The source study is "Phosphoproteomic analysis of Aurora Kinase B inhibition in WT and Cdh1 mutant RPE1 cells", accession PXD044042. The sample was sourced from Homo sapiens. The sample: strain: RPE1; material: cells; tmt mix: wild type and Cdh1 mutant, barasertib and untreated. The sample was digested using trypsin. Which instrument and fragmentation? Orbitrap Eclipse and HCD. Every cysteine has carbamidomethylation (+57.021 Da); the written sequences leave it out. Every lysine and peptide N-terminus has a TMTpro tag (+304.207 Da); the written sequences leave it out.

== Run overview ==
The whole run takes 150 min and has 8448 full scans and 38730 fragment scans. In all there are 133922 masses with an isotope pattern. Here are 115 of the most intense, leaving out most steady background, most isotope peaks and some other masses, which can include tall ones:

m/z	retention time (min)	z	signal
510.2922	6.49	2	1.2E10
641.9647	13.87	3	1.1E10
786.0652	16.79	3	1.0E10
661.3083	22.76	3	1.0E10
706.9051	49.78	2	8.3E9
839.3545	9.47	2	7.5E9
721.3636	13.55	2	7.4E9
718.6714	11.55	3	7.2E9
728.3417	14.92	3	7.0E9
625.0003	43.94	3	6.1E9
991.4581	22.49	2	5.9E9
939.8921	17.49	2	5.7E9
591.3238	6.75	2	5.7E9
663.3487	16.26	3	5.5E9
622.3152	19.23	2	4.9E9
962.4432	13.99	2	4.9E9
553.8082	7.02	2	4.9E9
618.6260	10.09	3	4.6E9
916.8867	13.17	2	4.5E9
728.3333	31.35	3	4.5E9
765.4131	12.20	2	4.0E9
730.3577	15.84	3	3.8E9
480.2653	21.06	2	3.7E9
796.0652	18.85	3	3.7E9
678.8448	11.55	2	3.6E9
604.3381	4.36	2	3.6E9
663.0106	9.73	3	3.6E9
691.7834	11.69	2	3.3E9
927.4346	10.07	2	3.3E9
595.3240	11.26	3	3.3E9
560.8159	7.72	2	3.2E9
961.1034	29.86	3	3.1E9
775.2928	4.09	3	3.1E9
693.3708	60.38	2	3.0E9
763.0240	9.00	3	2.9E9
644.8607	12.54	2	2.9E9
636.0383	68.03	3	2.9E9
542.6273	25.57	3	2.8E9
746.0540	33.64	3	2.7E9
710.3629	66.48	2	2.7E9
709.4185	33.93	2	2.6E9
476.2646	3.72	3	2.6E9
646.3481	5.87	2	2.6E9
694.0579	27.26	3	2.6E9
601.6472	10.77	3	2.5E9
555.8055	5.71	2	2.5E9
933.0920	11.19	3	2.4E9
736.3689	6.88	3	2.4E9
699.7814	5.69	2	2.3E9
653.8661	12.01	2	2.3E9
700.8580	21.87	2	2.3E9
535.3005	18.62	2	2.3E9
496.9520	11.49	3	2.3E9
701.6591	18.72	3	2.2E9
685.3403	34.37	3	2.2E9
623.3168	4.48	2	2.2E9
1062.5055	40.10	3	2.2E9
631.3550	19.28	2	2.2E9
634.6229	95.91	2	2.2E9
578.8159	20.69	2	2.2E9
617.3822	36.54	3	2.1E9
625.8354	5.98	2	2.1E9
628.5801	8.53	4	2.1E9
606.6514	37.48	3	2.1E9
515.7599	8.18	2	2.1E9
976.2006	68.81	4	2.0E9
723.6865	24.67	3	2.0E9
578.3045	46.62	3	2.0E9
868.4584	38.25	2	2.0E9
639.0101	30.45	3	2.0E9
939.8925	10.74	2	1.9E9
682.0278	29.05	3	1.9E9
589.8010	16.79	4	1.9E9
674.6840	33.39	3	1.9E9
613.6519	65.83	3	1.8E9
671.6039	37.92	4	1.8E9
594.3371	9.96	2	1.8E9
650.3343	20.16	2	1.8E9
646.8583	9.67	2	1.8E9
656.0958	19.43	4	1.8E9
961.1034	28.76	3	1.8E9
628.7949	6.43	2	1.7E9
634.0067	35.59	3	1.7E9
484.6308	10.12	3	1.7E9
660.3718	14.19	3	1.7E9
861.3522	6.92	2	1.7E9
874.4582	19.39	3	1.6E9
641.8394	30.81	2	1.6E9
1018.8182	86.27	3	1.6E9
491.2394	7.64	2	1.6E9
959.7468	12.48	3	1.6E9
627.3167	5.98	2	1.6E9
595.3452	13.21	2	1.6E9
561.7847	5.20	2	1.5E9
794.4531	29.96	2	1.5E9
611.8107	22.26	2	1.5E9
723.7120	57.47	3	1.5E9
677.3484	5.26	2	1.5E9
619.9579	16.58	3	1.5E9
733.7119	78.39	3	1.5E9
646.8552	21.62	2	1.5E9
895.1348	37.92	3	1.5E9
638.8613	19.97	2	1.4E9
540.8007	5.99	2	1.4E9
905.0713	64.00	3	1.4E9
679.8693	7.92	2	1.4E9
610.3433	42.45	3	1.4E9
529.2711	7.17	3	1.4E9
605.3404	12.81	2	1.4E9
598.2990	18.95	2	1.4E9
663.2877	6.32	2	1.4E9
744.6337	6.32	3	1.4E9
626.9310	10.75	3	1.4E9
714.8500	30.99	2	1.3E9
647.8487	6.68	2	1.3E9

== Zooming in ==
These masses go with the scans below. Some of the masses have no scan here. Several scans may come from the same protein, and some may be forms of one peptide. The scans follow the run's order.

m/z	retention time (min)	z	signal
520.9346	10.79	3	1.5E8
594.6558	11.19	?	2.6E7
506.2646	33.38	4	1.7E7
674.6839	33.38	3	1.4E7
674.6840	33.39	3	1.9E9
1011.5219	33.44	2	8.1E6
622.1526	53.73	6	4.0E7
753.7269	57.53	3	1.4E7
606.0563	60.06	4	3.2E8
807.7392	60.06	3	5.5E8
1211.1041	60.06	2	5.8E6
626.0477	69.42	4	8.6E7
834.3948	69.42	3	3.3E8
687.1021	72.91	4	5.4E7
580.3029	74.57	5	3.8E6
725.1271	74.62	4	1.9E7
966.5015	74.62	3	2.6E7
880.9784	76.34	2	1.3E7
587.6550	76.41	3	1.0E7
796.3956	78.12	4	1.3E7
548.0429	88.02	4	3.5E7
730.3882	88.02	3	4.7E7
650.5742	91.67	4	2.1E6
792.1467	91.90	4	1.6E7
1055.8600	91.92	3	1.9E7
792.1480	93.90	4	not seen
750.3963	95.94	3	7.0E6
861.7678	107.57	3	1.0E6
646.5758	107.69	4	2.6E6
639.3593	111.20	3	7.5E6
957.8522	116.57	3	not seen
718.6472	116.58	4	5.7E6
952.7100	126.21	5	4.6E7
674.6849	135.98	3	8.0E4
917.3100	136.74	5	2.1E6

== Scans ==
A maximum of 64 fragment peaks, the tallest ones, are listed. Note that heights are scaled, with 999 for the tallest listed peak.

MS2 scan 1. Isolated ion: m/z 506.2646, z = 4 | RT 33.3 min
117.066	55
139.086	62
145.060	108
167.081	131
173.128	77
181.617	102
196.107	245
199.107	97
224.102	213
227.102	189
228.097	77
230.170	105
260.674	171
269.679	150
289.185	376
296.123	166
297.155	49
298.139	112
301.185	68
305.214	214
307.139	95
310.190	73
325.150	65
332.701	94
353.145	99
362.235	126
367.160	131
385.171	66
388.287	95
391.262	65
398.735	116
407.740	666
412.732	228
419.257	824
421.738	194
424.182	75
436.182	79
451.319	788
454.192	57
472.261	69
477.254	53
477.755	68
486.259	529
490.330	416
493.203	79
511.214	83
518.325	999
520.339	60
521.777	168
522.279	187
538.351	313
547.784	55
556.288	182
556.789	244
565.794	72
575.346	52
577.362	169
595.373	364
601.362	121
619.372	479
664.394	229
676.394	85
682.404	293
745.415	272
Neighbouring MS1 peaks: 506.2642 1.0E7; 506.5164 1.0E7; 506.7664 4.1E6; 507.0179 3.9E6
Ions assigned:
451.319 y(1) +K
538.351 y(2) +S
269.679 y(2)(2+)
595.373 y(3) +G
682.404 y(4) +S
362.235 b(1) +G
419.257 b(2) +G
518.325 b(3) +V
619.372 b(4) +T
676.394 b(5) +G
520.339 y(2)-H2O
260.674 y(2)-H2O(2+)
577.362 y(3)-H2O
289.185 y(3)-H2O(2+)
664.394 y(4)-H2O
332.701 y(4)-H2O(2+)
601.362 b(4)-H2O
745.415 b(6)-H3PO4
391.262 a(2)
490.330 a(3)
117.066 internal SG-CO
145.060 internal SG
199.107 internal PE-CO
227.102 internal PE
298.139 internal PEA
385.171 internal PEAS
305.214 intact tag
Peptide: GGVTGS[+79.9663]PEASISGSK - 99%
Source protein: Neuroblast differentiation-associated protein AHNAK (AHNAK, Q09666)

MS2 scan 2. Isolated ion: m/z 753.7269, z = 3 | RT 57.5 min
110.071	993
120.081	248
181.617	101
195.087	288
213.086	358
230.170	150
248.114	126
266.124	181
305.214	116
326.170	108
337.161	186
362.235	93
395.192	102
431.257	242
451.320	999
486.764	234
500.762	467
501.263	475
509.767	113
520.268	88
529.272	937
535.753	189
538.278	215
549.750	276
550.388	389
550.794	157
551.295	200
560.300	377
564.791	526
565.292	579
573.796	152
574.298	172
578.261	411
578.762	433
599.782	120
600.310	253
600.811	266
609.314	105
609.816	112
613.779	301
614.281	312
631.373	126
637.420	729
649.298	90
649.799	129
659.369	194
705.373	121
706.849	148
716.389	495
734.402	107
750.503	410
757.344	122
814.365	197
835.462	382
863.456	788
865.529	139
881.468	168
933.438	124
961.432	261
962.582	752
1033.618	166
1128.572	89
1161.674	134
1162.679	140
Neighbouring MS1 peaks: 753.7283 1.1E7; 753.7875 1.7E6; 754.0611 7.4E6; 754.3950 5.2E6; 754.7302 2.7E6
Ions assigned:
451.320 y(1) +K
550.388 y(2) +V
637.420 y(3) +S
750.503 y(4) +I
865.529 y(5) +D
962.582 y(6) +P
1033.618 y(7) +A
1161.674 y(9) +GA
362.235 b(1) +G
757.344 b(4) +S[+79.9663]EV
814.365 b(5) +G
961.432 b(6) +F
549.750 b(7)(2+) +H
578.261 b(8)(2+) +G
613.779 b(9)(2+) +A
649.298 b(10)(2+) +A
431.257 b(2)-H3PO4
560.300 b(3)-H3PO4
659.369 b(4)-H3PO4
716.389 b(5)-H3PO4
863.456 b(6)-H3PO4
500.762 b(7)-H3PO4(2+)
529.272 b(8)-H3PO4(2+)
1128.572 b(9)-H3PO4
564.791 b(9)-H3PO4(2+)
600.310 b(10)-H3PO4(2+)
933.438 a(6)
195.087 internal HG
213.086 internal PD
266.124 internal HGA
326.170 internal PDI
337.161 internal HGAA
110.071 immonium H
120.081 immonium F
305.214 intact tag
501.263 b(7)-H3PO4(2+) M+1
565.292 b(9)-H3PO4(2+) M+1
578.762 b(8)(2+) M+1
600.811 b(10)-H3PO4(2+) M+1
614.281 b(9)(2+) M+1
649.799 b(10)(2+) M+1
1162.679 y(9) M+1
Peptide: GS[+79.9663]EVGFHGAAPDISVK - 99%
Source protein: Neuroblast differentiation-associated protein AHNAK (AHNAK, Q09666)

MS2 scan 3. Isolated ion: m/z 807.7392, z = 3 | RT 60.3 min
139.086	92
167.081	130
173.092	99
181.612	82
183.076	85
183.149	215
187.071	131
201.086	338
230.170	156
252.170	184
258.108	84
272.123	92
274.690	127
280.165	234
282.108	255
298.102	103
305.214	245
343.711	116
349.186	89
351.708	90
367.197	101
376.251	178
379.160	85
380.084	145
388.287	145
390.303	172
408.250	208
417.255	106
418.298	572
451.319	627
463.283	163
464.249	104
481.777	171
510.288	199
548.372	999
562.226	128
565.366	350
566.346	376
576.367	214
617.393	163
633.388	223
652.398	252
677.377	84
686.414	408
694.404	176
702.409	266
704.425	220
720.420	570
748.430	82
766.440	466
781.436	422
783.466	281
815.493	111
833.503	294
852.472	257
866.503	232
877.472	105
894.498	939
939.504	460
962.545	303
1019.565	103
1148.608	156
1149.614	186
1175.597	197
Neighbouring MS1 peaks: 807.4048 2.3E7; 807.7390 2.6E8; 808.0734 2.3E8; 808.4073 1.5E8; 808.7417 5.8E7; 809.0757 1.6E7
Ions assigned:
451.319 y(1) +K
548.372 y(2) +P
274.690 y(2)(2+)
376.251 b(1) +A
463.283 b(2) +S
576.367 b(3) +L
633.388 b(4) +G
720.420 b(5) +S
833.503 b(6) +L
962.545 b(7) +E
1019.565 b(8) +G
1148.608 b(9) +E
617.393 y(3)-H3PO4
349.186 y(3)-H2O(2+)
704.425 y(4)-H3PO4
702.409 b(5)-H2O
815.493 b(6)-H2O
258.108 internal GEA
272.123 internal AEA
305.214 intact tag
1149.614 b(9) M+1
Peptide: ASLGSLEGEAEAEASS[+79.9663]PK - 95%; ASLGSLEGEAEAEAS[+79.9663]SPK - 5%
Localization is not certain.
Source protein: Neuroblast differentiation-associated protein AHNAK (AHNAK, Q09666)

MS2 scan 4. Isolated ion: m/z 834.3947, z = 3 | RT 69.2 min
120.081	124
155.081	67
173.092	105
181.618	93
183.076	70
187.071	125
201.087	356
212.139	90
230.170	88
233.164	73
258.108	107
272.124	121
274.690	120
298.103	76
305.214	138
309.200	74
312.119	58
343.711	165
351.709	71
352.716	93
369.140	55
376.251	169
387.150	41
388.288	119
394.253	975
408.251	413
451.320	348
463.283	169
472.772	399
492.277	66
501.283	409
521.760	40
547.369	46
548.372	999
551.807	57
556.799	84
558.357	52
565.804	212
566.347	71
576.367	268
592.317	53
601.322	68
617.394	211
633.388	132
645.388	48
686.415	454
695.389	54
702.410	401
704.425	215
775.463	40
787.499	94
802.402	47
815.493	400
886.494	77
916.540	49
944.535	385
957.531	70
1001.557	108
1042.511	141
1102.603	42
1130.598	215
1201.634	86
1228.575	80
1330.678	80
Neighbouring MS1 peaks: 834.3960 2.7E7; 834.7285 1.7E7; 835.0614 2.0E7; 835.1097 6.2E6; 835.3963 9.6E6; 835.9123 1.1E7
Against scan 3, the neutral mass is about 79.97 Da heavier. The peaks in common include scan 3's b(1), b(2), b(3), b(4), y(1), y(2) and y(2)(2+). Moved by the same mass: that scan's b(7) to 1042.511, b(9) to 1228.575.
Ions assigned:
451.320 y(1) +K
548.372 y(2) +P
274.690 y(2)(2+)
802.402 y(4) +SS[+79.9663]
376.251 b(1) +A
463.283 b(2) +S
576.367 b(3) +L
633.388 b(4) +G
1042.511 b(7) +S[+79.9663]LE
1228.575 b(9) +GE
617.394 y(3)-H3PO4
309.200 y(3)-H3PO4(2+)
704.425 y(4)-H3PO4
352.716 y(4)-H3PO4(2+)
775.463 y(5)-H3PO4
558.357 b(3)-H2O
702.410 b(5)-H3PO4
815.493 b(6)-H3PO4
944.535 b(7)-H3PO4
1001.557 b(8)-H3PO4
1130.598 b(9)-H3PO4
1201.634 b(10)-H3PO4
1330.678 b(11)-H3PO4
173.092 internal EA-CO
183.076 internal EA-H2O
187.071 internal EG
201.087 internal EA
258.108 internal GEA
272.124 internal AEA
387.150 internal EGEA
305.214 intact tag
Peptide: ASLGS[+79.9663]LEGEAEAEASS[+79.9663]PK - 98%
Source protein: Neuroblast differentiation-associated protein AHNAK (AHNAK, Q09666)

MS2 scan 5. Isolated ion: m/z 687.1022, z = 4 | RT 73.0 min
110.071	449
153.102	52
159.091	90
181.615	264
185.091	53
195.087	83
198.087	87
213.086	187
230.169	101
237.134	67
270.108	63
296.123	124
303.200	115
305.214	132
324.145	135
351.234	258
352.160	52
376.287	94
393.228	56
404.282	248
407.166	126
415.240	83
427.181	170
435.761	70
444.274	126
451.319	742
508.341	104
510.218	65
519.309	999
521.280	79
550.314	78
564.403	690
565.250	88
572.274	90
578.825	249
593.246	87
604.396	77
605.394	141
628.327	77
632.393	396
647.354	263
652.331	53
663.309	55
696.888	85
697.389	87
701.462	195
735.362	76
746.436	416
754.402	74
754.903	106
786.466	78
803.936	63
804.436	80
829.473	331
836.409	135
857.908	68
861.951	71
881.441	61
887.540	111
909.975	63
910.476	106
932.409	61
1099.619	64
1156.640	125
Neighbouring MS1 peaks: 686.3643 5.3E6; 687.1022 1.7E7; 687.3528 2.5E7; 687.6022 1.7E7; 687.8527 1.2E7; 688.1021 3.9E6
Ions assigned:
451.319 y(1) +K
564.403 y(2) +L
701.462 y(3) +H
351.234 y(3)(2+)
887.540 y(4) +W
444.274 y(4)(2+)
1099.619 y(6) +PD
550.314 y(6)(2+)
1156.640 y(7) +G
578.825 y(7)(2+)
647.354 y(8)(2+) +H
696.888 y(9)(2+) +V
754.402 y(10)(2+) +D
803.936 y(11)(2+) +V
909.975 y(13)(2+) +PD
404.282 b(1) +V
519.309 b(2) +D
632.393 b(3) +I
746.436 b(4) +N
435.761 y(4)-NH3(2+)
829.473 b(5)-H3PO4
376.287 a(1)
604.396 a(3)
185.091 internal PD-CO
195.087 internal HG
213.086 internal PD
237.134 internal VH
270.108 internal GPD
324.145 internal WH
352.160 internal DVH
407.166 internal HGPD
427.181 internal PDVD
663.309 internal PDVDVH
110.071 immonium H
159.091 immonium W
305.214 intact tag
697.389 y(9)(2+) M+1
754.903 y(10)(2+) M+1
804.436 y(11)(2+) M+1
910.476 y(13)(2+) M+1
Peptide: VDINT[+79.9663]PDVDVHGPDWHLK - 99%
Source protein: Neuroblast differentiation-associated protein AHNAK (AHNAK, Q09666)

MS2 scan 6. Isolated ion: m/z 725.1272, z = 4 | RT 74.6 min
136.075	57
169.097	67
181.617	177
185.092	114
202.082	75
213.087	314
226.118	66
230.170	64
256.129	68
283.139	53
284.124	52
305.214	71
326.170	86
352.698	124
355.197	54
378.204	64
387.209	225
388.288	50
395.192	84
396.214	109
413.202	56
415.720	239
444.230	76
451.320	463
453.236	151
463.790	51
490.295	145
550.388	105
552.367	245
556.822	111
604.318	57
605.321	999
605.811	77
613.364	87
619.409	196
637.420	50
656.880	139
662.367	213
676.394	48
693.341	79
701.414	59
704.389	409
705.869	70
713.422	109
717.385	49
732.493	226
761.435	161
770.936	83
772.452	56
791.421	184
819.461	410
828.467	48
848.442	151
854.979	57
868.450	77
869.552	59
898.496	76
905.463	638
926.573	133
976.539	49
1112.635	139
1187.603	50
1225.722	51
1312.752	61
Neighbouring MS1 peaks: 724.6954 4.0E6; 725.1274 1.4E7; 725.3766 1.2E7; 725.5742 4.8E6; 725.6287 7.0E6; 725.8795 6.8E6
Ions assigned:
451.320 y(1) +K
550.388 y(2) +V
717.385 y(3) +S[+79.9663]
605.811 y(8)(2+)
705.869 y(10)(2+) +SL
868.450 y(13)(2+) +PDI
490.295 b(3) +GGA
605.321 b(4) +D
704.389 b(5) +V
791.421 b(6) +S
848.442 b(7) +G
905.463 b(8) +G
619.409 y(3)-H3PO4
732.493 y(4)-H3PO4
869.552 y(5)-H3PO4
926.573 y(6)-H3PO4
463.790 y(6)-H3PO4(2+)
1112.635 y(8)-H3PO4
556.822 y(8)-H3PO4(2+)
1225.722 y(9)-H3PO4
613.364 y(9)-H3PO4(2+)
1312.752 y(10)-H3PO4
656.880 y(10)-H3PO4(2+)
713.422 y(11)-H3PO4(2+)
770.936 y(12)-H3PO4(2+)
819.461 y(13)-H3PO4(2+)
854.979 y(14)-H3PO4(2+)
898.496 y(15)-H3PO4(2+)
976.539 y(17)-H3PO4(2+)
676.394 a(5)
169.097 internal AP
185.092 internal PD-CO
202.082 internal SGG
213.087 internal PD
256.129 internal SAP
284.124 internal APD
326.170 internal PDI
355.197 internal VSAP
413.202 internal PDIS
305.214 intact tag
Peptide: GGADVSGGVSAPDISLGEGHLS[+79.9663]VK - 99%
Source protein: Neuroblast differentiation-associated protein AHNAK (AHNAK, Q09666)

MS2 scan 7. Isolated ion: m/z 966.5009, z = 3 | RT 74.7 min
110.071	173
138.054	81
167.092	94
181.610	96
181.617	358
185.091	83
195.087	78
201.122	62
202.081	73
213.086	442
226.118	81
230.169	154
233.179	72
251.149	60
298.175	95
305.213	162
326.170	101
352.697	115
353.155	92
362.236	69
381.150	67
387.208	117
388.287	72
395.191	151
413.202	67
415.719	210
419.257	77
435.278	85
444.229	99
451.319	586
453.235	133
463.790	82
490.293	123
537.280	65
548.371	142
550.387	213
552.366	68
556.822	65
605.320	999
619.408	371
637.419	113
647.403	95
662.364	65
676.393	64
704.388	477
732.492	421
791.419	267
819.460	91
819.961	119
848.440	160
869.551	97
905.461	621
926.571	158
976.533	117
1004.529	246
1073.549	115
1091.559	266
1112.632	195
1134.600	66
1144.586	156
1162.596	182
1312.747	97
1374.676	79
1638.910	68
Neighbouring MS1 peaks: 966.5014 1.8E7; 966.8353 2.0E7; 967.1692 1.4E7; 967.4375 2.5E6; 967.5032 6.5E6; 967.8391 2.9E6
Same neutral mass as scan 6, at another charge and at about the same time. Shared peaks include that scan's b(3), b(4), b(5), b(6), b(7), b(8), y(1) and y(2).
Ions assigned:
451.319 y(1) +K
550.387 y(2) +V
362.236 b(1) +G
419.257 b(2) +G
490.293 b(3) +A
605.320 b(4) +D
704.388 b(5) +V
791.419 b(6) +S
848.440 b(7) +G
905.461 b(8) +G
1004.529 b(9) +V
1091.559 b(10) +S
1162.596 b(11) +A
1374.676 b(13) +PD
619.408 y(3)-H3PO4
732.492 y(4)-H3PO4
869.551 y(5)-H3PO4
435.278 y(5)-H3PO4(2+)
926.571 y(6)-H3PO4
463.790 y(6)-H3PO4(2+)
1112.632 y(8)-H3PO4
556.822 y(8)-H3PO4(2+)
1312.747 y(10)-H3PO4
819.460 y(13)-H3PO4(2+)
976.533 y(17)-H3PO4(2+)
1073.549 b(10)-H2O
1144.586 b(11)-H2O
676.393 a(5)
1134.600 a(11)
167.092 internal GH-CO
185.091 internal PD-CO
195.087 internal GH
201.122 internal IS
202.081 internal SGG
213.086 internal PD
251.149 internal HL
326.170 internal PDI
381.150 internal GEGH
413.202 internal PDIS
110.071 immonium H
305.213 intact tag
819.961 y(13)-H3PO4(2+) M+1
Peptide: GGADVSGGVSAPDISLGEGHLS[+79.9663]VK - 99%
Source protein: Neuroblast differentiation-associated protein AHNAK (AHNAK, Q09666)

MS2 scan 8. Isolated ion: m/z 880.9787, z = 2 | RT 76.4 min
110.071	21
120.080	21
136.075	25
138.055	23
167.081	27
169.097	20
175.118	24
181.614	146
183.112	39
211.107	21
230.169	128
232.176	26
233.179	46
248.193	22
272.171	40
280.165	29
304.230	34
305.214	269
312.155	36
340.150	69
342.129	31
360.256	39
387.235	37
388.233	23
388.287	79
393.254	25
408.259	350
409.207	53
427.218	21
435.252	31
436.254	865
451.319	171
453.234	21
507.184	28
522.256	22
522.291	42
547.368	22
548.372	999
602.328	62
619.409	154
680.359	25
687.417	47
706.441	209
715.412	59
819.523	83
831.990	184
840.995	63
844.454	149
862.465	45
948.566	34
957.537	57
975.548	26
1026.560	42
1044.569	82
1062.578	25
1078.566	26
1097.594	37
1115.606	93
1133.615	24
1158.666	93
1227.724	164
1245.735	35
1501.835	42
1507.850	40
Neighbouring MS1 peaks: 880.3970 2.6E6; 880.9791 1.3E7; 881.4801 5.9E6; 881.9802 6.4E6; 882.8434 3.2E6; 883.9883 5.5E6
Ions assigned:
451.319 y(1) +K
548.372 y(2) +P
619.409 y(3) +A
706.441 y(4) +S
819.523 y(5) +I
948.566 y(6) +E
436.254 b(1) +M
1227.724 y(9)-H3PO4
602.328 b(3)-H3PO4
715.412 b(4)-H3PO4
844.454 b(5)-H3PO4
957.537 b(6)-H3PO4
1044.569 b(7)-H3PO4
1115.606 b(8)-H3PO4
408.259 a(1)
831.990 parent-H3PO4(2+)
169.097 internal AP
507.184 internal PS[+79.9663]LE
305.214 intact tag
Peptide: MPS[+79.9663]LEISAPK - 99%
Source protein: Neuroblast differentiation-associated protein AHNAK (AHNAK, Q09666)

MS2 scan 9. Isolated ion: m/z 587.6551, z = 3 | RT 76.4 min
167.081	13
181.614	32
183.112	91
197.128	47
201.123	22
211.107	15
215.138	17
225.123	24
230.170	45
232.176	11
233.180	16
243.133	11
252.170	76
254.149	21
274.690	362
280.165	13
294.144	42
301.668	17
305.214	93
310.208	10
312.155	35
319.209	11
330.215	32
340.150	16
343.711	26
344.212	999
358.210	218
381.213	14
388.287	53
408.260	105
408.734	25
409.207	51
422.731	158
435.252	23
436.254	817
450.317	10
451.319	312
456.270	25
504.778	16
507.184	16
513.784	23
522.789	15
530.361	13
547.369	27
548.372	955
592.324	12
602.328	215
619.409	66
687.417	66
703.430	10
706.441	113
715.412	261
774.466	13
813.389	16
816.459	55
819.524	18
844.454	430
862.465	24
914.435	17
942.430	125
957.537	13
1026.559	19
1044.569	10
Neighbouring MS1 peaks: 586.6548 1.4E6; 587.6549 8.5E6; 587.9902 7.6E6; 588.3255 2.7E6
Same neutral mass as scan 8, in a different charge state and at about the same time. Recurring here: that scan's b(1), y(1), y(2), y(3), y(4) and y(5).
Ions assigned:
451.319 y(1) +K
548.372 y(2) +P
274.690 y(2)(2+)
619.409 y(3) +A
310.208 y(3)(2+)
706.441 y(4) +S
819.524 y(5) +I
436.254 b(1) +M
813.389 b(4) +PS[+79.9663]L
942.430 b(5) +E
530.361 y(2)-H2O
602.328 b(3)-H3PO4
715.412 b(4)-H3PO4
844.454 b(5)-H3PO4
957.537 b(6)-H3PO4
1044.569 b(7)-H3PO4
408.260 a(1)
914.435 a(5)
183.112 internal IS-H2O
201.123 internal IS
215.138 internal LE-CO
225.123 internal LE-H2O
243.133 internal LE
507.184 internal PS[+79.9663]LE
305.214 intact tag
Peptide: MPS[+79.9663]LEISAPK - 99%
Source protein: Neuroblast differentiation-associated protein AHNAK (AHNAK, Q09666)

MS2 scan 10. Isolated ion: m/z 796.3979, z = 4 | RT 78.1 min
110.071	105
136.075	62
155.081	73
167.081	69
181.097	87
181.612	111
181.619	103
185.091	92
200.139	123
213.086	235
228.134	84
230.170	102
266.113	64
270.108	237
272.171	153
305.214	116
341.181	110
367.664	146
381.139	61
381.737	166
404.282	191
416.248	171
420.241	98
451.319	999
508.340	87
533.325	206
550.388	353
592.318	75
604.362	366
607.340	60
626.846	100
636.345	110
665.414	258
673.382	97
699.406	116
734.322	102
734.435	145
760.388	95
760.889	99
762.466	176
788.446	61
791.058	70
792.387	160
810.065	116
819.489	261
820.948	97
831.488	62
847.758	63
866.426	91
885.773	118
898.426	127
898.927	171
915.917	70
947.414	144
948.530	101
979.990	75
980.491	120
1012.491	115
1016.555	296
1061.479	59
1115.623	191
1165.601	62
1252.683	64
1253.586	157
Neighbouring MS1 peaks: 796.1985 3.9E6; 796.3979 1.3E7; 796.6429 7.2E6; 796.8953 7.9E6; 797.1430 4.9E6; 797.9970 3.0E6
Ions assigned:
451.319 y(1) +K
550.388 y(2) +V
665.414 y(3) +D
762.466 y(4) +P
381.737 y(4)(2+)
819.489 y(5) +G
948.530 y(6) +E
404.282 b(1) +V
533.325 b(2) +E
604.362 b(3) +A
788.446 b(5) +PS
1016.555 b(7) +LD
1115.623 b(8) +V
1252.683 b(9) +H
626.846 b(9)(2+)
947.414 b(14)(2+)
792.387 b(12)-H3PO4(2+)
898.426 b(14)-H3PO4(2+)
155.081 internal GP
167.081 internal PS-H2O
185.091 internal PS
200.139 internal IN-CO
213.086 internal PD
228.134 internal IN
270.108 internal GPD
110.071 immonium H
305.214 intact tag
898.927 b(14)-H3PO4(2+) M+1
Peptide: VEAPSLDVHM[+15.9949]DS[+79.9663]PDINIEGPDVK with an M+1 precursor - 98%
Source protein: Neuroblast differentiation-associated protein AHNAK (AHNAK, Q09666)

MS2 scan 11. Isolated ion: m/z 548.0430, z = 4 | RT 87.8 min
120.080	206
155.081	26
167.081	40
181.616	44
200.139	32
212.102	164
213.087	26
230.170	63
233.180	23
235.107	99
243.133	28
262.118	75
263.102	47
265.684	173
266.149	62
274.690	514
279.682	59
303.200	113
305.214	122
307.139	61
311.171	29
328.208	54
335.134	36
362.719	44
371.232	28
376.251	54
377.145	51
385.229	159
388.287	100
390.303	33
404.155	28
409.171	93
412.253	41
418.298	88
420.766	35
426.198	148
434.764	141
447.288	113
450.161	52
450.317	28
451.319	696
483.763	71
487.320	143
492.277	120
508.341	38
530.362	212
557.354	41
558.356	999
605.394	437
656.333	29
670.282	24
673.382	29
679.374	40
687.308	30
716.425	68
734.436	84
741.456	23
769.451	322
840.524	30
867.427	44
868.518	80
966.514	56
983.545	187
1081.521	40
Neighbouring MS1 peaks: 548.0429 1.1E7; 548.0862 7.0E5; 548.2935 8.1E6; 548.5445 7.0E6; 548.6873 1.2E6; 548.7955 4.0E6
Ions assigned:
451.319 y(1) +K
274.690 y(2)(2+) +P
605.394 y(3) +G
303.200 y(3)(2+)
734.436 y(4) +E
418.298 b(1) +I
656.333 b(3) +S[+79.9663]A
867.427 b(5) +PN
1081.521 b(7) +VD
530.362 y(2)-H2O
716.425 y(4)-H2O
487.320 b(2)-H3PO4
558.356 b(3)-H3PO4
769.451 b(5)-H3PO4
868.518 b(6)-H3PO4
983.545 b(7)-H3PO4
390.303 a(1)
155.081 internal GP
212.102 internal PN
235.107 internal DF-CO
243.133 internal LE
262.118 internal FN
263.102 internal DF
311.171 internal PNV
377.145 internal DFN
426.198 internal PNVD
687.308 internal PNVDFN
120.080 immonium F
305.214 intact tag
Peptide: IS[+79.9663]APNVDFNLEGPK - 99%
Source protein: Neuroblast differentiation-associated protein AHNAK (AHNAK, Q09666)

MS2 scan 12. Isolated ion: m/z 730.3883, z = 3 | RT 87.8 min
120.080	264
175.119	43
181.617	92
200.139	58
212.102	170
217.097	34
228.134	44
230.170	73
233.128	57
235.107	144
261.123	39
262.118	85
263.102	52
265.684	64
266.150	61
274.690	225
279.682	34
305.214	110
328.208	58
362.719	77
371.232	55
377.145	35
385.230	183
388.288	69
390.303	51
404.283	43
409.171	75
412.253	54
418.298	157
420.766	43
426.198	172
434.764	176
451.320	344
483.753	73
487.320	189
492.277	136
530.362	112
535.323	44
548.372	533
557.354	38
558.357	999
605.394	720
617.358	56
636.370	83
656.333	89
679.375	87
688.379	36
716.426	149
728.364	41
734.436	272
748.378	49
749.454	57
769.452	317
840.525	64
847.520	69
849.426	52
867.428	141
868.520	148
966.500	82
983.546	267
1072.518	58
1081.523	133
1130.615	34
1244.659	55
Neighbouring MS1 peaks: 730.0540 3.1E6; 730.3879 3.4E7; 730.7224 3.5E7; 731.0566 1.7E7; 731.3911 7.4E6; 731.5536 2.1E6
The same neutral mass as scan 11, at another charge and at about the same time. Shared peaks include that scan's b(1), b(3), b(5), b(7), y(1), y(2)(2+), y(3) and y(4).
Ions assigned:
451.320 y(1) +K
548.372 y(2) +P
274.690 y(2)(2+)
605.394 y(3) +G
734.436 y(4) +E
847.520 y(5) +L
418.298 b(1) +I
656.333 b(3) +S[+79.9663]A
867.428 b(5) +PN
966.500 b(6) +V
1081.523 b(7) +D
530.362 y(2)-H2O
716.426 y(4)-H2O
487.320 b(2)-H3PO4
558.357 b(3)-H3PO4
769.452 b(5)-H3PO4
849.426 b(5)-H2O
868.520 b(6)-H3PO4
983.546 b(7)-H3PO4
1130.615 b(8)-H3PO4
1244.659 b(9)-H3PO4
390.303 a(1)
200.139 internal NL-CO
212.102 internal PN
228.134 internal NL
235.107 internal DF-CO
262.118 internal FN
263.102 internal DF
377.145 internal DFN
426.198 internal PNVD
120.080 immonium F
305.214 intact tag
Peptide: IS[+79.9663]APNVDFNLEGPK - 99%
Source protein: Neuroblast differentiation-associated protein AHNAK (AHNAK, Q09666)

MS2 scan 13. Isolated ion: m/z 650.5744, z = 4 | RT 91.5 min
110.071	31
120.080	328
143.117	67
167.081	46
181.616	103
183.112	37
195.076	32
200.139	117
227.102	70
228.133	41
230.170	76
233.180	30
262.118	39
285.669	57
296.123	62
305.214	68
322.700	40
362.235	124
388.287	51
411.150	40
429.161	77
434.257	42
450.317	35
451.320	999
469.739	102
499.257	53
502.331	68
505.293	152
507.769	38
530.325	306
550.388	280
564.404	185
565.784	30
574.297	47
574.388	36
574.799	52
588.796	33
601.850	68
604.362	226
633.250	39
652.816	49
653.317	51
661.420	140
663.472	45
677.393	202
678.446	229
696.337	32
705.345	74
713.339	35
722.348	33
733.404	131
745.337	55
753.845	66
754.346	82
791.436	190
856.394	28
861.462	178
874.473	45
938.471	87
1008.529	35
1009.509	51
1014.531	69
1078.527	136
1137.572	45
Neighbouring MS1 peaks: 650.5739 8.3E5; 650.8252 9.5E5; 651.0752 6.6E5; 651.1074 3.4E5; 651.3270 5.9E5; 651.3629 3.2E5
Ions assigned:
451.320 y(1) +K
564.404 y(2) +L
678.446 y(3) +N
362.235 b(1) +G
530.325 b(3) +PA
677.393 b(4) +F
791.436 b(5) +N
938.471 b(6) +M[+15.9949]
1009.509 b(7) +A
661.420 y(3)-NH3
874.473 b(6)-CH4SO
1078.527 b(8)-H3PO4
502.331 a(3)
200.139 internal IN-CO
227.102 internal PE
228.133 internal IN
262.118 internal FN
429.161 internal PESD
633.250 internal PESDFG
120.080 immonium F
305.214 intact tag
Peptide: GPAFNM[+15.9949]AS[+79.9663]PESDFGINLK - 95%
Source protein: Neuroblast differentiation-associated protein AHNAK (AHNAK, Q09666)

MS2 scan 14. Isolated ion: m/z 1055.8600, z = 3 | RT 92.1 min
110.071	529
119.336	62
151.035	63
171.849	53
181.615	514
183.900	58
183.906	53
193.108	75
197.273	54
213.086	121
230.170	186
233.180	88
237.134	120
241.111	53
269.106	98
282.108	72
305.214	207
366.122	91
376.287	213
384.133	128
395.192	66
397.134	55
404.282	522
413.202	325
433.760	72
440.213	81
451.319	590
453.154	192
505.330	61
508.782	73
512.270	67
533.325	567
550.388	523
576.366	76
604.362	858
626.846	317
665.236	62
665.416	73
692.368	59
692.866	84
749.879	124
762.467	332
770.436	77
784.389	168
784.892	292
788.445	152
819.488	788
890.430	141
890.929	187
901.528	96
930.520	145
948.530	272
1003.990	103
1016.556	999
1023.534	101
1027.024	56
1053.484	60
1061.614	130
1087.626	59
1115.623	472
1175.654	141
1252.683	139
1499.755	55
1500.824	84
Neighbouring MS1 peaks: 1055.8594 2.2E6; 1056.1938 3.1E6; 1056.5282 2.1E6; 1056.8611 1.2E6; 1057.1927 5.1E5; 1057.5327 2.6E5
Ions assigned:
451.319 y(1) +K
550.388 y(2) +V
665.416 y(3) +D
762.467 y(4) +P
819.488 y(5) +G
948.530 y(6) +E
1061.614 y(7) +I
1175.654 y(8) +N
1500.824 y(11) +PDI
404.282 b(1) +V
533.325 b(2) +E
604.362 b(3) +A
788.445 b(5) +PS
901.528 b(6) +L
1016.556 b(7) +D
1115.623 b(8) +V
1252.683 b(9) +H
626.846 b(9)(2+)
692.368 b(10)(2+) +M
749.879 b(11)(2+) +D
930.520 y(6)-H2O
770.436 b(5)-H2O
784.389 b(12)-H3PO4(2+)
890.430 b(14)-H3PO4(2+)
1003.990 b(16)-H3PO4(2+)
376.287 a(1)
505.330 a(2)
576.366 a(3)
1087.626 a(8)
213.086 internal PD
237.134 internal VH
241.111 internal HM-CO
269.106 internal HM
384.133 internal HMD
413.202 internal PSLD
440.213 internal PDIN
512.270 internal PSLDV
110.071 immonium H
305.214 intact tag
692.866 b(10)(2+) M+1
784.892 b(12)-H3PO4(2+) M+1
890.929 b(14)-H3PO4(2+) M+1
Peptide: VEAPSLDVHMDS[+79.9663]PDINIEGPDVK - 99%
Source protein: Neuroblast differentiation-associated protein AHNAK (AHNAK, Q09666)

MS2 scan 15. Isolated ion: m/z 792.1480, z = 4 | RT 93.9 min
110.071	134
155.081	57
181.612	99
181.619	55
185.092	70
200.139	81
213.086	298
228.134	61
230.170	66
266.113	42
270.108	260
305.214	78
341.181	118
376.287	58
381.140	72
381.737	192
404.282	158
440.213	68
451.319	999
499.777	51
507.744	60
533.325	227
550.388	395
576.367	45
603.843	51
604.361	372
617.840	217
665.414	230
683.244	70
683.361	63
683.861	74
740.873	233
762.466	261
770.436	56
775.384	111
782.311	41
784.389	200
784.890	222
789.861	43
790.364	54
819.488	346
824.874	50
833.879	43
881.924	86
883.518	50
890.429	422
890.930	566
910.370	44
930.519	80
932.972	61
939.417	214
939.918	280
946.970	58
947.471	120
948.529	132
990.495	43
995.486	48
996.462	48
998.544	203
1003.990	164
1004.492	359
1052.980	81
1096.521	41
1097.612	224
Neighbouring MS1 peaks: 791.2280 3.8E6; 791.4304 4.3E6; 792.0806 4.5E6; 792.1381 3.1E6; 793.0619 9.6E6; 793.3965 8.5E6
Same neutral mass as scan 14, at another charge, but 2 min later. A modification may sit on another residue here, which would move the fragments between the two sites. Shared peaks include scan 14's b(2), b(3), y(1), y(2), y(3), y(4), y(5) and y(6).
Ions assigned:
451.319 y(1) +K
550.388 y(2) +V
665.414 y(3) +D
762.466 y(4) +P
381.737 y(4)(2+)
819.488 y(5) +G
948.529 y(6) +E
404.282 b(1) +V
533.325 b(2) +E
604.361 b(3) +A
1096.521 b(7)
789.861 b(11)(2+)
939.417 b(14)(2+) +SPD
1052.980 b(16)(2+) +IN
930.519 y(6)-H2O
770.436 b(5)-H3PO4
883.518 b(6)-H3PO4
998.544 b(7)-H3PO4
1097.612 b(8)-H3PO4
617.840 b(9)-H3PO4(2+)
683.361 b(10)-H3PO4(2+)
740.873 b(11)-H3PO4(2+)
784.389 b(12)-H3PO4(2+)
890.429 b(14)-H3PO4(2+)
946.970 b(15)-H3PO4(2+)
1003.990 b(16)-H3PO4(2+)
376.287 a(1)
576.367 a(3)
155.081 internal GP
185.092 internal SP
200.139 internal IN-CO
213.086 internal PD
228.134 internal IN
270.108 internal GPD
440.213 internal PDIN
110.071 immonium H
305.214 intact tag
683.861 b(10)-H3PO4(2+) M+1
784.890 b(12)-H3PO4(2+) M+1
790.364 b(11)(2+) M+1
890.930 b(14)-H3PO4(2+) M+1
939.918 b(14)(2+) M+1
947.471 b(15)-H3PO4(2+) M+1
1004.492 b(16)-H3PO4(2+) M+1
Peptide: VEAPS[+79.9663]LDVHMDSPDINIEGPDVK - 99%
Source protein: Neuroblast differentiation-associated protein AHNAK (AHNAK, Q09666)

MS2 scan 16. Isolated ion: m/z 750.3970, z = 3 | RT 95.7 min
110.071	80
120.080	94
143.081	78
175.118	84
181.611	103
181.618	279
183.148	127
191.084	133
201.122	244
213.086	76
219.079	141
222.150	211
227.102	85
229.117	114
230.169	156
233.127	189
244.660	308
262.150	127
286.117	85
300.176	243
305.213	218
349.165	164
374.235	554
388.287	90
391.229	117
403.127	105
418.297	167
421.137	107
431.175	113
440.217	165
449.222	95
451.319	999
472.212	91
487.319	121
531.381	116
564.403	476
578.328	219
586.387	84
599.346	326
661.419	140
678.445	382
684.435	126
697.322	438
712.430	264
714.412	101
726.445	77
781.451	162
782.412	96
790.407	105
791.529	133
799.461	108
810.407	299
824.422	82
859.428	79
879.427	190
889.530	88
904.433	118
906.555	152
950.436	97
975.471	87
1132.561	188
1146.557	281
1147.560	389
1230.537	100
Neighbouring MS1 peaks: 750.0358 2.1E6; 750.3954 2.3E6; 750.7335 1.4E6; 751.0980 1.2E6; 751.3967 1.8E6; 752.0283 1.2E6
Ions assigned:
451.319 y(1) +K
564.403 y(2) +L
678.445 y(3) +N
791.529 y(4) +L
906.555 y(5) +D
472.212 b(1) +S[+79.9663]
697.322 b(3) +PQ
810.407 b(4) +I
1230.537 b(8)
661.419 y(3)-NH3
889.530 y(5)-NH3
599.346 b(3)-H3PO4
712.430 b(4)-H3PO4
799.461 b(5)-H3PO4
879.427 b(5)-H2O
1132.561 b(8)-H3PO4
782.412 a(4)
421.137 internal SMSD
431.175 internal SDID
305.213 intact tag
Peptide: S[+79.9663]PQISMSDIDLNLK - 99%
Source protein: Neuroblast differentiation-associated protein AHNAK (AHNAK, Q09666)

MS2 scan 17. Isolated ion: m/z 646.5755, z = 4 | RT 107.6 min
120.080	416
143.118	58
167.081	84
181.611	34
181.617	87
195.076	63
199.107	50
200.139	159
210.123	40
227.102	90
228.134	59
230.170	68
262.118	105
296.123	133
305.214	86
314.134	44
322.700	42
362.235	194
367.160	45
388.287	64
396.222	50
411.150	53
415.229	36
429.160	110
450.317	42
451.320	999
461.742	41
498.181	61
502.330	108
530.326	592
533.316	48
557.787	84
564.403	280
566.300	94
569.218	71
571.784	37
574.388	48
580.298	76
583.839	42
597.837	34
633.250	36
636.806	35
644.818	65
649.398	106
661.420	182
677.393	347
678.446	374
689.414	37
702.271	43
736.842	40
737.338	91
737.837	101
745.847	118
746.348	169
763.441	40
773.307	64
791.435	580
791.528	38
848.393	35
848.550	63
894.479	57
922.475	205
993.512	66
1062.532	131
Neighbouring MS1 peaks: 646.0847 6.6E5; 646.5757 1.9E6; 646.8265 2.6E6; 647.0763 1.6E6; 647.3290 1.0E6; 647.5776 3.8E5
Compared with scan 13, the neutral mass is about 16.00 Da lighter. Recurring here: scan 13's b(1), b(3), b(4), b(5), y(1), y(2) and y(3). Moved by the same mass: scan 13's b(6) to 922.475, b(7) to 993.512.
Ions assigned:
451.320 y(1) +K
564.403 y(2) +L
678.446 y(3) +N
791.528 y(4) +I
848.550 y(5) +G
362.235 b(1) +G
530.326 b(3) +PA
677.393 b(4) +F
791.435 b(5) +N
922.475 b(6) +M
993.512 b(7) +A
661.420 y(3)-NH3
1062.532 b(8)-H3PO4
502.330 a(3)
649.398 a(4)
763.441 a(5)
894.479 a(6)
199.107 internal PE-CO
200.139 internal IN-CO
227.102 internal PE
228.134 internal IN
262.118 internal FN
296.123 internal PES-H2O
314.134 internal PES
429.160 internal PESD
633.250 internal PESDFG
120.080 immonium F
305.214 intact tag
Peptide: GPAFNMAS[+79.9663]PESDFGINLK - 99%
Source protein: Neuroblast differentiation-associated protein AHNAK (AHNAK, Q09666)

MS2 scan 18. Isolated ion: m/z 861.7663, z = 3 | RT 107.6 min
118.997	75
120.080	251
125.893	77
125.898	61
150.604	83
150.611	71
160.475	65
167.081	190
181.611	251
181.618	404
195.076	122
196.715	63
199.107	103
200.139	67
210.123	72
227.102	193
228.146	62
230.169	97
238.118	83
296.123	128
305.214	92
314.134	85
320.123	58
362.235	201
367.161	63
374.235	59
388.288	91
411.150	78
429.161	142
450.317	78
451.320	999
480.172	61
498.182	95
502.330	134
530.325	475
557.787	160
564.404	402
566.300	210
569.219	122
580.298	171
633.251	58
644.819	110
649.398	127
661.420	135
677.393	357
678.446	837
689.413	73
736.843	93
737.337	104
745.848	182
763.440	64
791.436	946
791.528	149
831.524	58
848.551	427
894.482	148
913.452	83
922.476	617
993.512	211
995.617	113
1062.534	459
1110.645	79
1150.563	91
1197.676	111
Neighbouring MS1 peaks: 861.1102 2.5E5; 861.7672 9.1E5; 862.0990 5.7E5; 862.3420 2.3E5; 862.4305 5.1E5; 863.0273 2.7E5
Same neutral mass as scan 17, in a different charge state and at about the same time. The peaks in common include that scan's b(5), b(6), b(7), y(1), y(2), y(3), y(4) and y(5).
Ions assigned:
451.320 y(1) +K
564.404 y(2) +L
678.446 y(3) +N
791.528 y(4) +I
848.551 y(5) +G
995.617 y(6) +F
1110.645 y(7) +D
1197.676 y(8) +S
362.235 b(1) +G
530.325 b(3) +PA
677.393 b(4) +F
791.436 b(5) +N
922.476 b(6) +M
993.512 b(7) +A
661.420 y(3)-NH3
831.524 y(5)-NH3
1062.534 b(8)-H3PO4
502.330 a(3)
649.398 a(4)
763.440 a(5)
894.482 a(6)
199.107 internal PE-CO
227.102 internal PE
296.123 internal PES-H2O
314.134 internal PES
320.123 internal DFG
429.161 internal PESD
633.251 internal PESDFG
120.080 immonium F
305.214 intact tag
Peptide: GPAFNMAS[+79.9663]PESDFGINLK - 99%
Source protein: Neuroblast differentiation-associated protein AHNAK (AHNAK, Q09666)

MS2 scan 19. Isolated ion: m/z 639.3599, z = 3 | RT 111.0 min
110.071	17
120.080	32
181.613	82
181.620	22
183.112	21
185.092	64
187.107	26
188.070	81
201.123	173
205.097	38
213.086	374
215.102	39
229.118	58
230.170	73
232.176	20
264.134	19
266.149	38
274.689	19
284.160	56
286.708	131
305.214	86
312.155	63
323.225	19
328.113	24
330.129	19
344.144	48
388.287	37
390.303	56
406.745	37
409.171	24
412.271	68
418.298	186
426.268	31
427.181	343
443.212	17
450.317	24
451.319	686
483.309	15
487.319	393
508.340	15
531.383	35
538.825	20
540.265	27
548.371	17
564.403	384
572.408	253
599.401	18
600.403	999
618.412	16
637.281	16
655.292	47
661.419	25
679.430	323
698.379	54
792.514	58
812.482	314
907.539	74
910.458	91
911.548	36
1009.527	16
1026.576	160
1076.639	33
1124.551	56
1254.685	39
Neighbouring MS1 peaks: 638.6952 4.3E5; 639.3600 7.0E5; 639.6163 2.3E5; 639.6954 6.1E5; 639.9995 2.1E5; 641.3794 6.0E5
Ions assigned:
451.319 y(1) +K
564.403 y(2) +L
679.430 y(3) +D
792.514 y(4) +L
907.539 y(5) +D
418.298 b(1) +I
698.379 b(3) +S[+79.9663]I
910.458 b(5) +PD
1009.527 b(6) +V
1124.551 b(7) +D
661.419 y(3)-H2O
487.319 b(2)-H3PO4
600.403 b(3)-H3PO4
812.482 b(5)-H3PO4
911.548 b(6)-H3PO4
1026.576 b(7)-H3PO4
1254.685 b(9)-H3PO4
390.303 a(1)
185.092 internal PD-CO
187.107 internal DV-CO
201.123 internal DL-CO
213.086 internal PD
215.102 internal DV
229.118 internal DL
312.155 internal PDV
330.129 internal DVD
344.144 internal DLD
427.181 internal PDVD
443.212 internal DVDL
540.265 internal PDVDL
655.292 internal PDVDLD
305.214 intact tag
Peptide: IS[+79.9663]IPDVDLDLK - 99%
Source protein: Neuroblast differentiation-associated protein AHNAK (AHNAK, Q09666)

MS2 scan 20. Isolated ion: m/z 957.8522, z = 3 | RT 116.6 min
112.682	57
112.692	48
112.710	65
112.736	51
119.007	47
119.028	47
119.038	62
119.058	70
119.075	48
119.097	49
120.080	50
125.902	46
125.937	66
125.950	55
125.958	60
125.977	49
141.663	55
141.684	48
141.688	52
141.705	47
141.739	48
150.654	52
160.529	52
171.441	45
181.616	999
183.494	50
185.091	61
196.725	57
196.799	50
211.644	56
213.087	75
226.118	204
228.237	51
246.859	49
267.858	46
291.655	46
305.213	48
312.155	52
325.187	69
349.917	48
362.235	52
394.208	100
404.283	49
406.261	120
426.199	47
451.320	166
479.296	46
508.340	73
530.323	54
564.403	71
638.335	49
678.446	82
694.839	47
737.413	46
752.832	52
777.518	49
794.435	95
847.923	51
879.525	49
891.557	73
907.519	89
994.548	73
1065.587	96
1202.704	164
Ions assigned:
451.320 y(1) +K
564.403 y(2) +L
678.446 y(3) +N
777.518 y(4) +V
891.557 y(5) +N
1202.704 y(8) +PDV
406.261 b(1) +T
737.413 b(4) +PSF
794.435 b(5) +G
907.519 b(6) +I
994.548 b(7) +S
1065.587 b(8) +A
879.525 a(6)
312.155 internal PDV
325.187 internal PQV
426.199 internal PDVN
120.080 immonium F
305.213 intact tag
Peptide: TPSFGISAPQVS[+79.9663]IPDVNVNLK - 98%
Source protein: Neuroblast differentiation-associated protein AHNAK (AHNAK, Q09666)

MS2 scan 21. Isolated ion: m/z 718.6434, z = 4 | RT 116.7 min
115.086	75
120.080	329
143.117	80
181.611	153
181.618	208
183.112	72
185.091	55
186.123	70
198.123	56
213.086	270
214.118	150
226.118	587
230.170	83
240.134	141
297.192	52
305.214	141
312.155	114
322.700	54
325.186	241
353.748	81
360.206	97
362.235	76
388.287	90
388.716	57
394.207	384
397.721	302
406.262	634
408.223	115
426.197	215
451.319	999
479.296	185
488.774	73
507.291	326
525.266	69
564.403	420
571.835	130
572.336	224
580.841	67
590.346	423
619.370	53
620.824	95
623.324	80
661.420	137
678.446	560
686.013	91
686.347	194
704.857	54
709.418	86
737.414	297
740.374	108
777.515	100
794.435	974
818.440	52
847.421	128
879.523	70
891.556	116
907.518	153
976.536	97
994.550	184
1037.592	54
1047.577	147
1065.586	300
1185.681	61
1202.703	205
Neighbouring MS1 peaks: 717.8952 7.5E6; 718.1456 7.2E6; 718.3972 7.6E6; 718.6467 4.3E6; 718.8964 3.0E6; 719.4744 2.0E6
Same neutral mass as scan 20, in a different charge state and at about the same time. The peaks in common include scan 20's b(7), b(8), y(1), y(2), y(3), y(4), y(5) and y(8).
Ions assigned:
451.319 y(1) +K
564.403 y(2) +L
678.446 y(3) +N
777.515 y(4) +V
891.556 y(5) +N
1202.703 y(8) +PDV
406.262 b(1) +T
590.346 b(3) +PS
737.414 b(4) +F
794.435 b(5) +G
907.518 b(6) +I
994.550 b(7) +S
1065.586 b(8) +A
661.420 y(3)-NH3
1185.681 y(8)-NH3
572.336 b(3)-H2O
976.536 b(7)-H2O
1047.577 b(8)-H2O
709.418 a(4)
879.523 a(6)
1037.592 a(8)
185.091 internal PS
186.123 internal VN-CO
198.123 internal PQ-CO
213.086 internal PD
214.118 internal VN
226.118 internal PQ
312.155 internal PDV
325.186 internal PQV
426.197 internal PDVN
525.266 internal PDVNV
120.080 immonium F
305.214 intact tag
Peptide: TPSFGISAPQVS[+79.9663]IPDVNVNLK - 95%
Source protein: Neuroblast differentiation-associated protein AHNAK (AHNAK, Q09666)

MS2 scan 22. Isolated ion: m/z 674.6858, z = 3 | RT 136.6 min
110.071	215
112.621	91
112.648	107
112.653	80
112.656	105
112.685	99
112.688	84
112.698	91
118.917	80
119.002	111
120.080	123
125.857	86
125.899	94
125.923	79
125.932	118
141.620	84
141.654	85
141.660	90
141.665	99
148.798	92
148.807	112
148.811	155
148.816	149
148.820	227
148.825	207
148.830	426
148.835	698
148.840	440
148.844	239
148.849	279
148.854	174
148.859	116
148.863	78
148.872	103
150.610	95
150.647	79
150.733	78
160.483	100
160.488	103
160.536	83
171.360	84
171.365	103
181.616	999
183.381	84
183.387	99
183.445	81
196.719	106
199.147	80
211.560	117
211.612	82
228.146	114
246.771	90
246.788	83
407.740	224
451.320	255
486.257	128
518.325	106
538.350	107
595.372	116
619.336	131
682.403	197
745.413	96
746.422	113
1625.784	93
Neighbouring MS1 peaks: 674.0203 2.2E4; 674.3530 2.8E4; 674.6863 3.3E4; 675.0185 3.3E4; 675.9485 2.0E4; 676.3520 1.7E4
Same neutral mass as scan 1, at another charge, but 103 min later. The peaks in common include that scan's b(3), y(1), y(2), y(3) and y(4).
Ions assigned:
451.320 y(1) +K
538.350 y(2) +S
595.372 y(3) +G
682.403 y(4) +S
518.325 b(3) +GGV
745.413 b(6)-H3PO4
Peptide: GGVTGS[+79.9663]PEASISGSK - 75%; GGVT[+79.9663]GSPEASISGSK - 15%
Localization is not certain.
Source protein: Neuroblast differentiation-associated protein AHNAK (AHNAK, Q09666)

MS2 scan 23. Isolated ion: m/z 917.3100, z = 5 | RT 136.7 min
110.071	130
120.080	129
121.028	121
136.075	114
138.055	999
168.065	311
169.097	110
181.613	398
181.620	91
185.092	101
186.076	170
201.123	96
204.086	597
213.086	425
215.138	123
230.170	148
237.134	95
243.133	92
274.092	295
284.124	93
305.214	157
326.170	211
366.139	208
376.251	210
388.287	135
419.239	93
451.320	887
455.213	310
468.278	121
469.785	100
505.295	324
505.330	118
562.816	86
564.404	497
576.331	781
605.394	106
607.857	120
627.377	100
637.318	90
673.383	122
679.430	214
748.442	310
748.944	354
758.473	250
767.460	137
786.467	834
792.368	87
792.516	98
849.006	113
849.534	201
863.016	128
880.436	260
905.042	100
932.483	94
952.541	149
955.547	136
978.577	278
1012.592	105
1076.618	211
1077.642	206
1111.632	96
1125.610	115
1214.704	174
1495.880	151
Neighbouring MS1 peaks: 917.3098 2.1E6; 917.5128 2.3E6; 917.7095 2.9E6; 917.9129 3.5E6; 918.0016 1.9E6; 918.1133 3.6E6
Ions assigned:
451.320 y(1) +K
564.404 y(2) +I
679.430 y(3) +D
792.516 y(4) +L
849.534 y(5) +G
978.577 y(6) +E
1077.642 y(7) +V
1214.704 y(8) +H
607.857 y(8)(2+)
1495.880 y(11) +PAI
748.442 y(11)(2+)
905.042 y(14)(2+) +LSL
376.251 b(1) +A
505.295 b(2) +E
576.331 b(3) +A
673.383 b(4) +P
786.467 b(5) +L
952.541 b(7)-H3PO4
955.547 b(13)-H3PO4(2+)
1111.632 b(16)-H3PO4(2+)
758.473 a(5)
169.097 internal AP
185.092 internal PD-CO
201.123 internal LS
213.086 internal PD
215.138 internal LE-CO
237.134 internal HV
243.133 internal LE
284.124 internal APD
326.170 internal PDL
419.239 internal PAIH
455.213 internal PDLE
110.071 immonium H
305.214 intact tag
748.944 y(11)(2+) M+1
Peptide: AEAPLPS[+79.9663]PKLEGELQAPDLELSLPAIHVEGLDIK - 99%
Source protein: Neuroblast differentiation-associated protein AHNAK (AHNAK, Q09666)

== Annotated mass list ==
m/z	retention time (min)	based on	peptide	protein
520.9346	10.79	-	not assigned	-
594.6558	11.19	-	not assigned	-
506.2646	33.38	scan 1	GGVTGS[+79.9663]PEASISGSK	AHNAK
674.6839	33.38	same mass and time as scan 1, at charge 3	GGVTGS[+79.9663]PEASISGSK	AHNAK
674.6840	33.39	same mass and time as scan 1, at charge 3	GGVTGS[+79.9663]PEASISGSK	AHNAK
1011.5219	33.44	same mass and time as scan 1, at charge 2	GGVTGS[+79.9663]PEASISGSK	AHNAK
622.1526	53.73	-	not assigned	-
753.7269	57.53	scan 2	GS[+79.9663]EVGFHGAAPDISVK	AHNAK
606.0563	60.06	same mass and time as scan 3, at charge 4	ASLGSLEGEAEAEASS[+79.9663]PK (site uncertain)	AHNAK
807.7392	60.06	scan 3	ASLGSLEGEAEAEASS[+79.9663]PK (site uncertain)	AHNAK
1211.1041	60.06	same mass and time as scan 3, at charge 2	ASLGSLEGEAEAEASS[+79.9663]PK (site uncertain)	AHNAK
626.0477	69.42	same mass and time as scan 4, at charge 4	ASLGS[+79.9663]LEGEAEAEASS[+79.9663]PK	AHNAK
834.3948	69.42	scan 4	ASLGS[+79.9663]LEGEAEAEASS[+79.9663]PK	AHNAK
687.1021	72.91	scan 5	VDINT[+79.9663]PDVDVHGPDWHLK	AHNAK
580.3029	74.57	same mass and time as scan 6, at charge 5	GGADVSGGVSAPDISLGEGHLS[+79.9663]VK	AHNAK
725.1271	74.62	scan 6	GGADVSGGVSAPDISLGEGHLS[+79.9663]VK	AHNAK
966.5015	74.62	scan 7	GGADVSGGVSAPDISLGEGHLS[+79.9663]VK	AHNAK
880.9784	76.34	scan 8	MPS[+79.9663]LEISAPK	AHNAK
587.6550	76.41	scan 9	MPS[+79.9663]LEISAPK	AHNAK
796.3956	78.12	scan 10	VEAPSLDVHM[+15.9949]DS[+79.9663]PDINIEGPDVK with an M+1 precursor	AHNAK
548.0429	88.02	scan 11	IS[+79.9663]APNVDFNLEGPK	AHNAK
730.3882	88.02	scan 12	IS[+79.9663]APNVDFNLEGPK	AHNAK
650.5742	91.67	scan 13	GPAFNM[+15.9949]AS[+79.9663]PESDFGINLK	AHNAK
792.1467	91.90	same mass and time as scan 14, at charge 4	VEAPSLDVHMDS[+79.9663]PDINIEGPDVK	AHNAK
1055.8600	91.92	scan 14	VEAPSLDVHMDS[+79.9663]PDINIEGPDVK	AHNAK
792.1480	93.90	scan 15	VEAPS[+79.9663]LDVHMDSPDINIEGPDVK	AHNAK
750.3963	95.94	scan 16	S[+79.9663]PQISMSDIDLNLK	AHNAK
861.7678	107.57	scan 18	GPAFNMAS[+79.9663]PESDFGINLK	AHNAK
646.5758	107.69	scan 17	GPAFNMAS[+79.9663]PESDFGINLK	AHNAK
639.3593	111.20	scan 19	IS[+79.9663]IPDVDLDLK	AHNAK
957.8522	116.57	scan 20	TPSFGISAPQVS[+79.9663]IPDVNVNLK	AHNAK
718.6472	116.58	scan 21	TPSFGISAPQVS[+79.9663]IPDVNVNLK	AHNAK
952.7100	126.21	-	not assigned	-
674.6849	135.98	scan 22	GGVTGS[+79.9663]PEASISGSK (site uncertain)	AHNAK
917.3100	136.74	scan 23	AEAPLPS[+79.9663]PKLEGELQAPDLELSLPAIHVEGLDIK	AHNAK

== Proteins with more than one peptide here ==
- Scans 1, 2, 3, 4, 5, 6, 7, 8, 9, 10, 11, 12, 13, 14, 15, 16, 17, 18, 19, 20, 21, 22 and 23: 13 peptides of Neuroblast differentiation-associated protein AHNAK (AHNAK, Q09666). These scans cover residues 4516-4529, 4762-4779, 4849-4859, 4906-4915, 4949-4971, 5104-5137, 5184-5204, 5447-5460, 5529-5562, 5568-5591, 5726-5740 and 5748-5765 of its 5890 residues.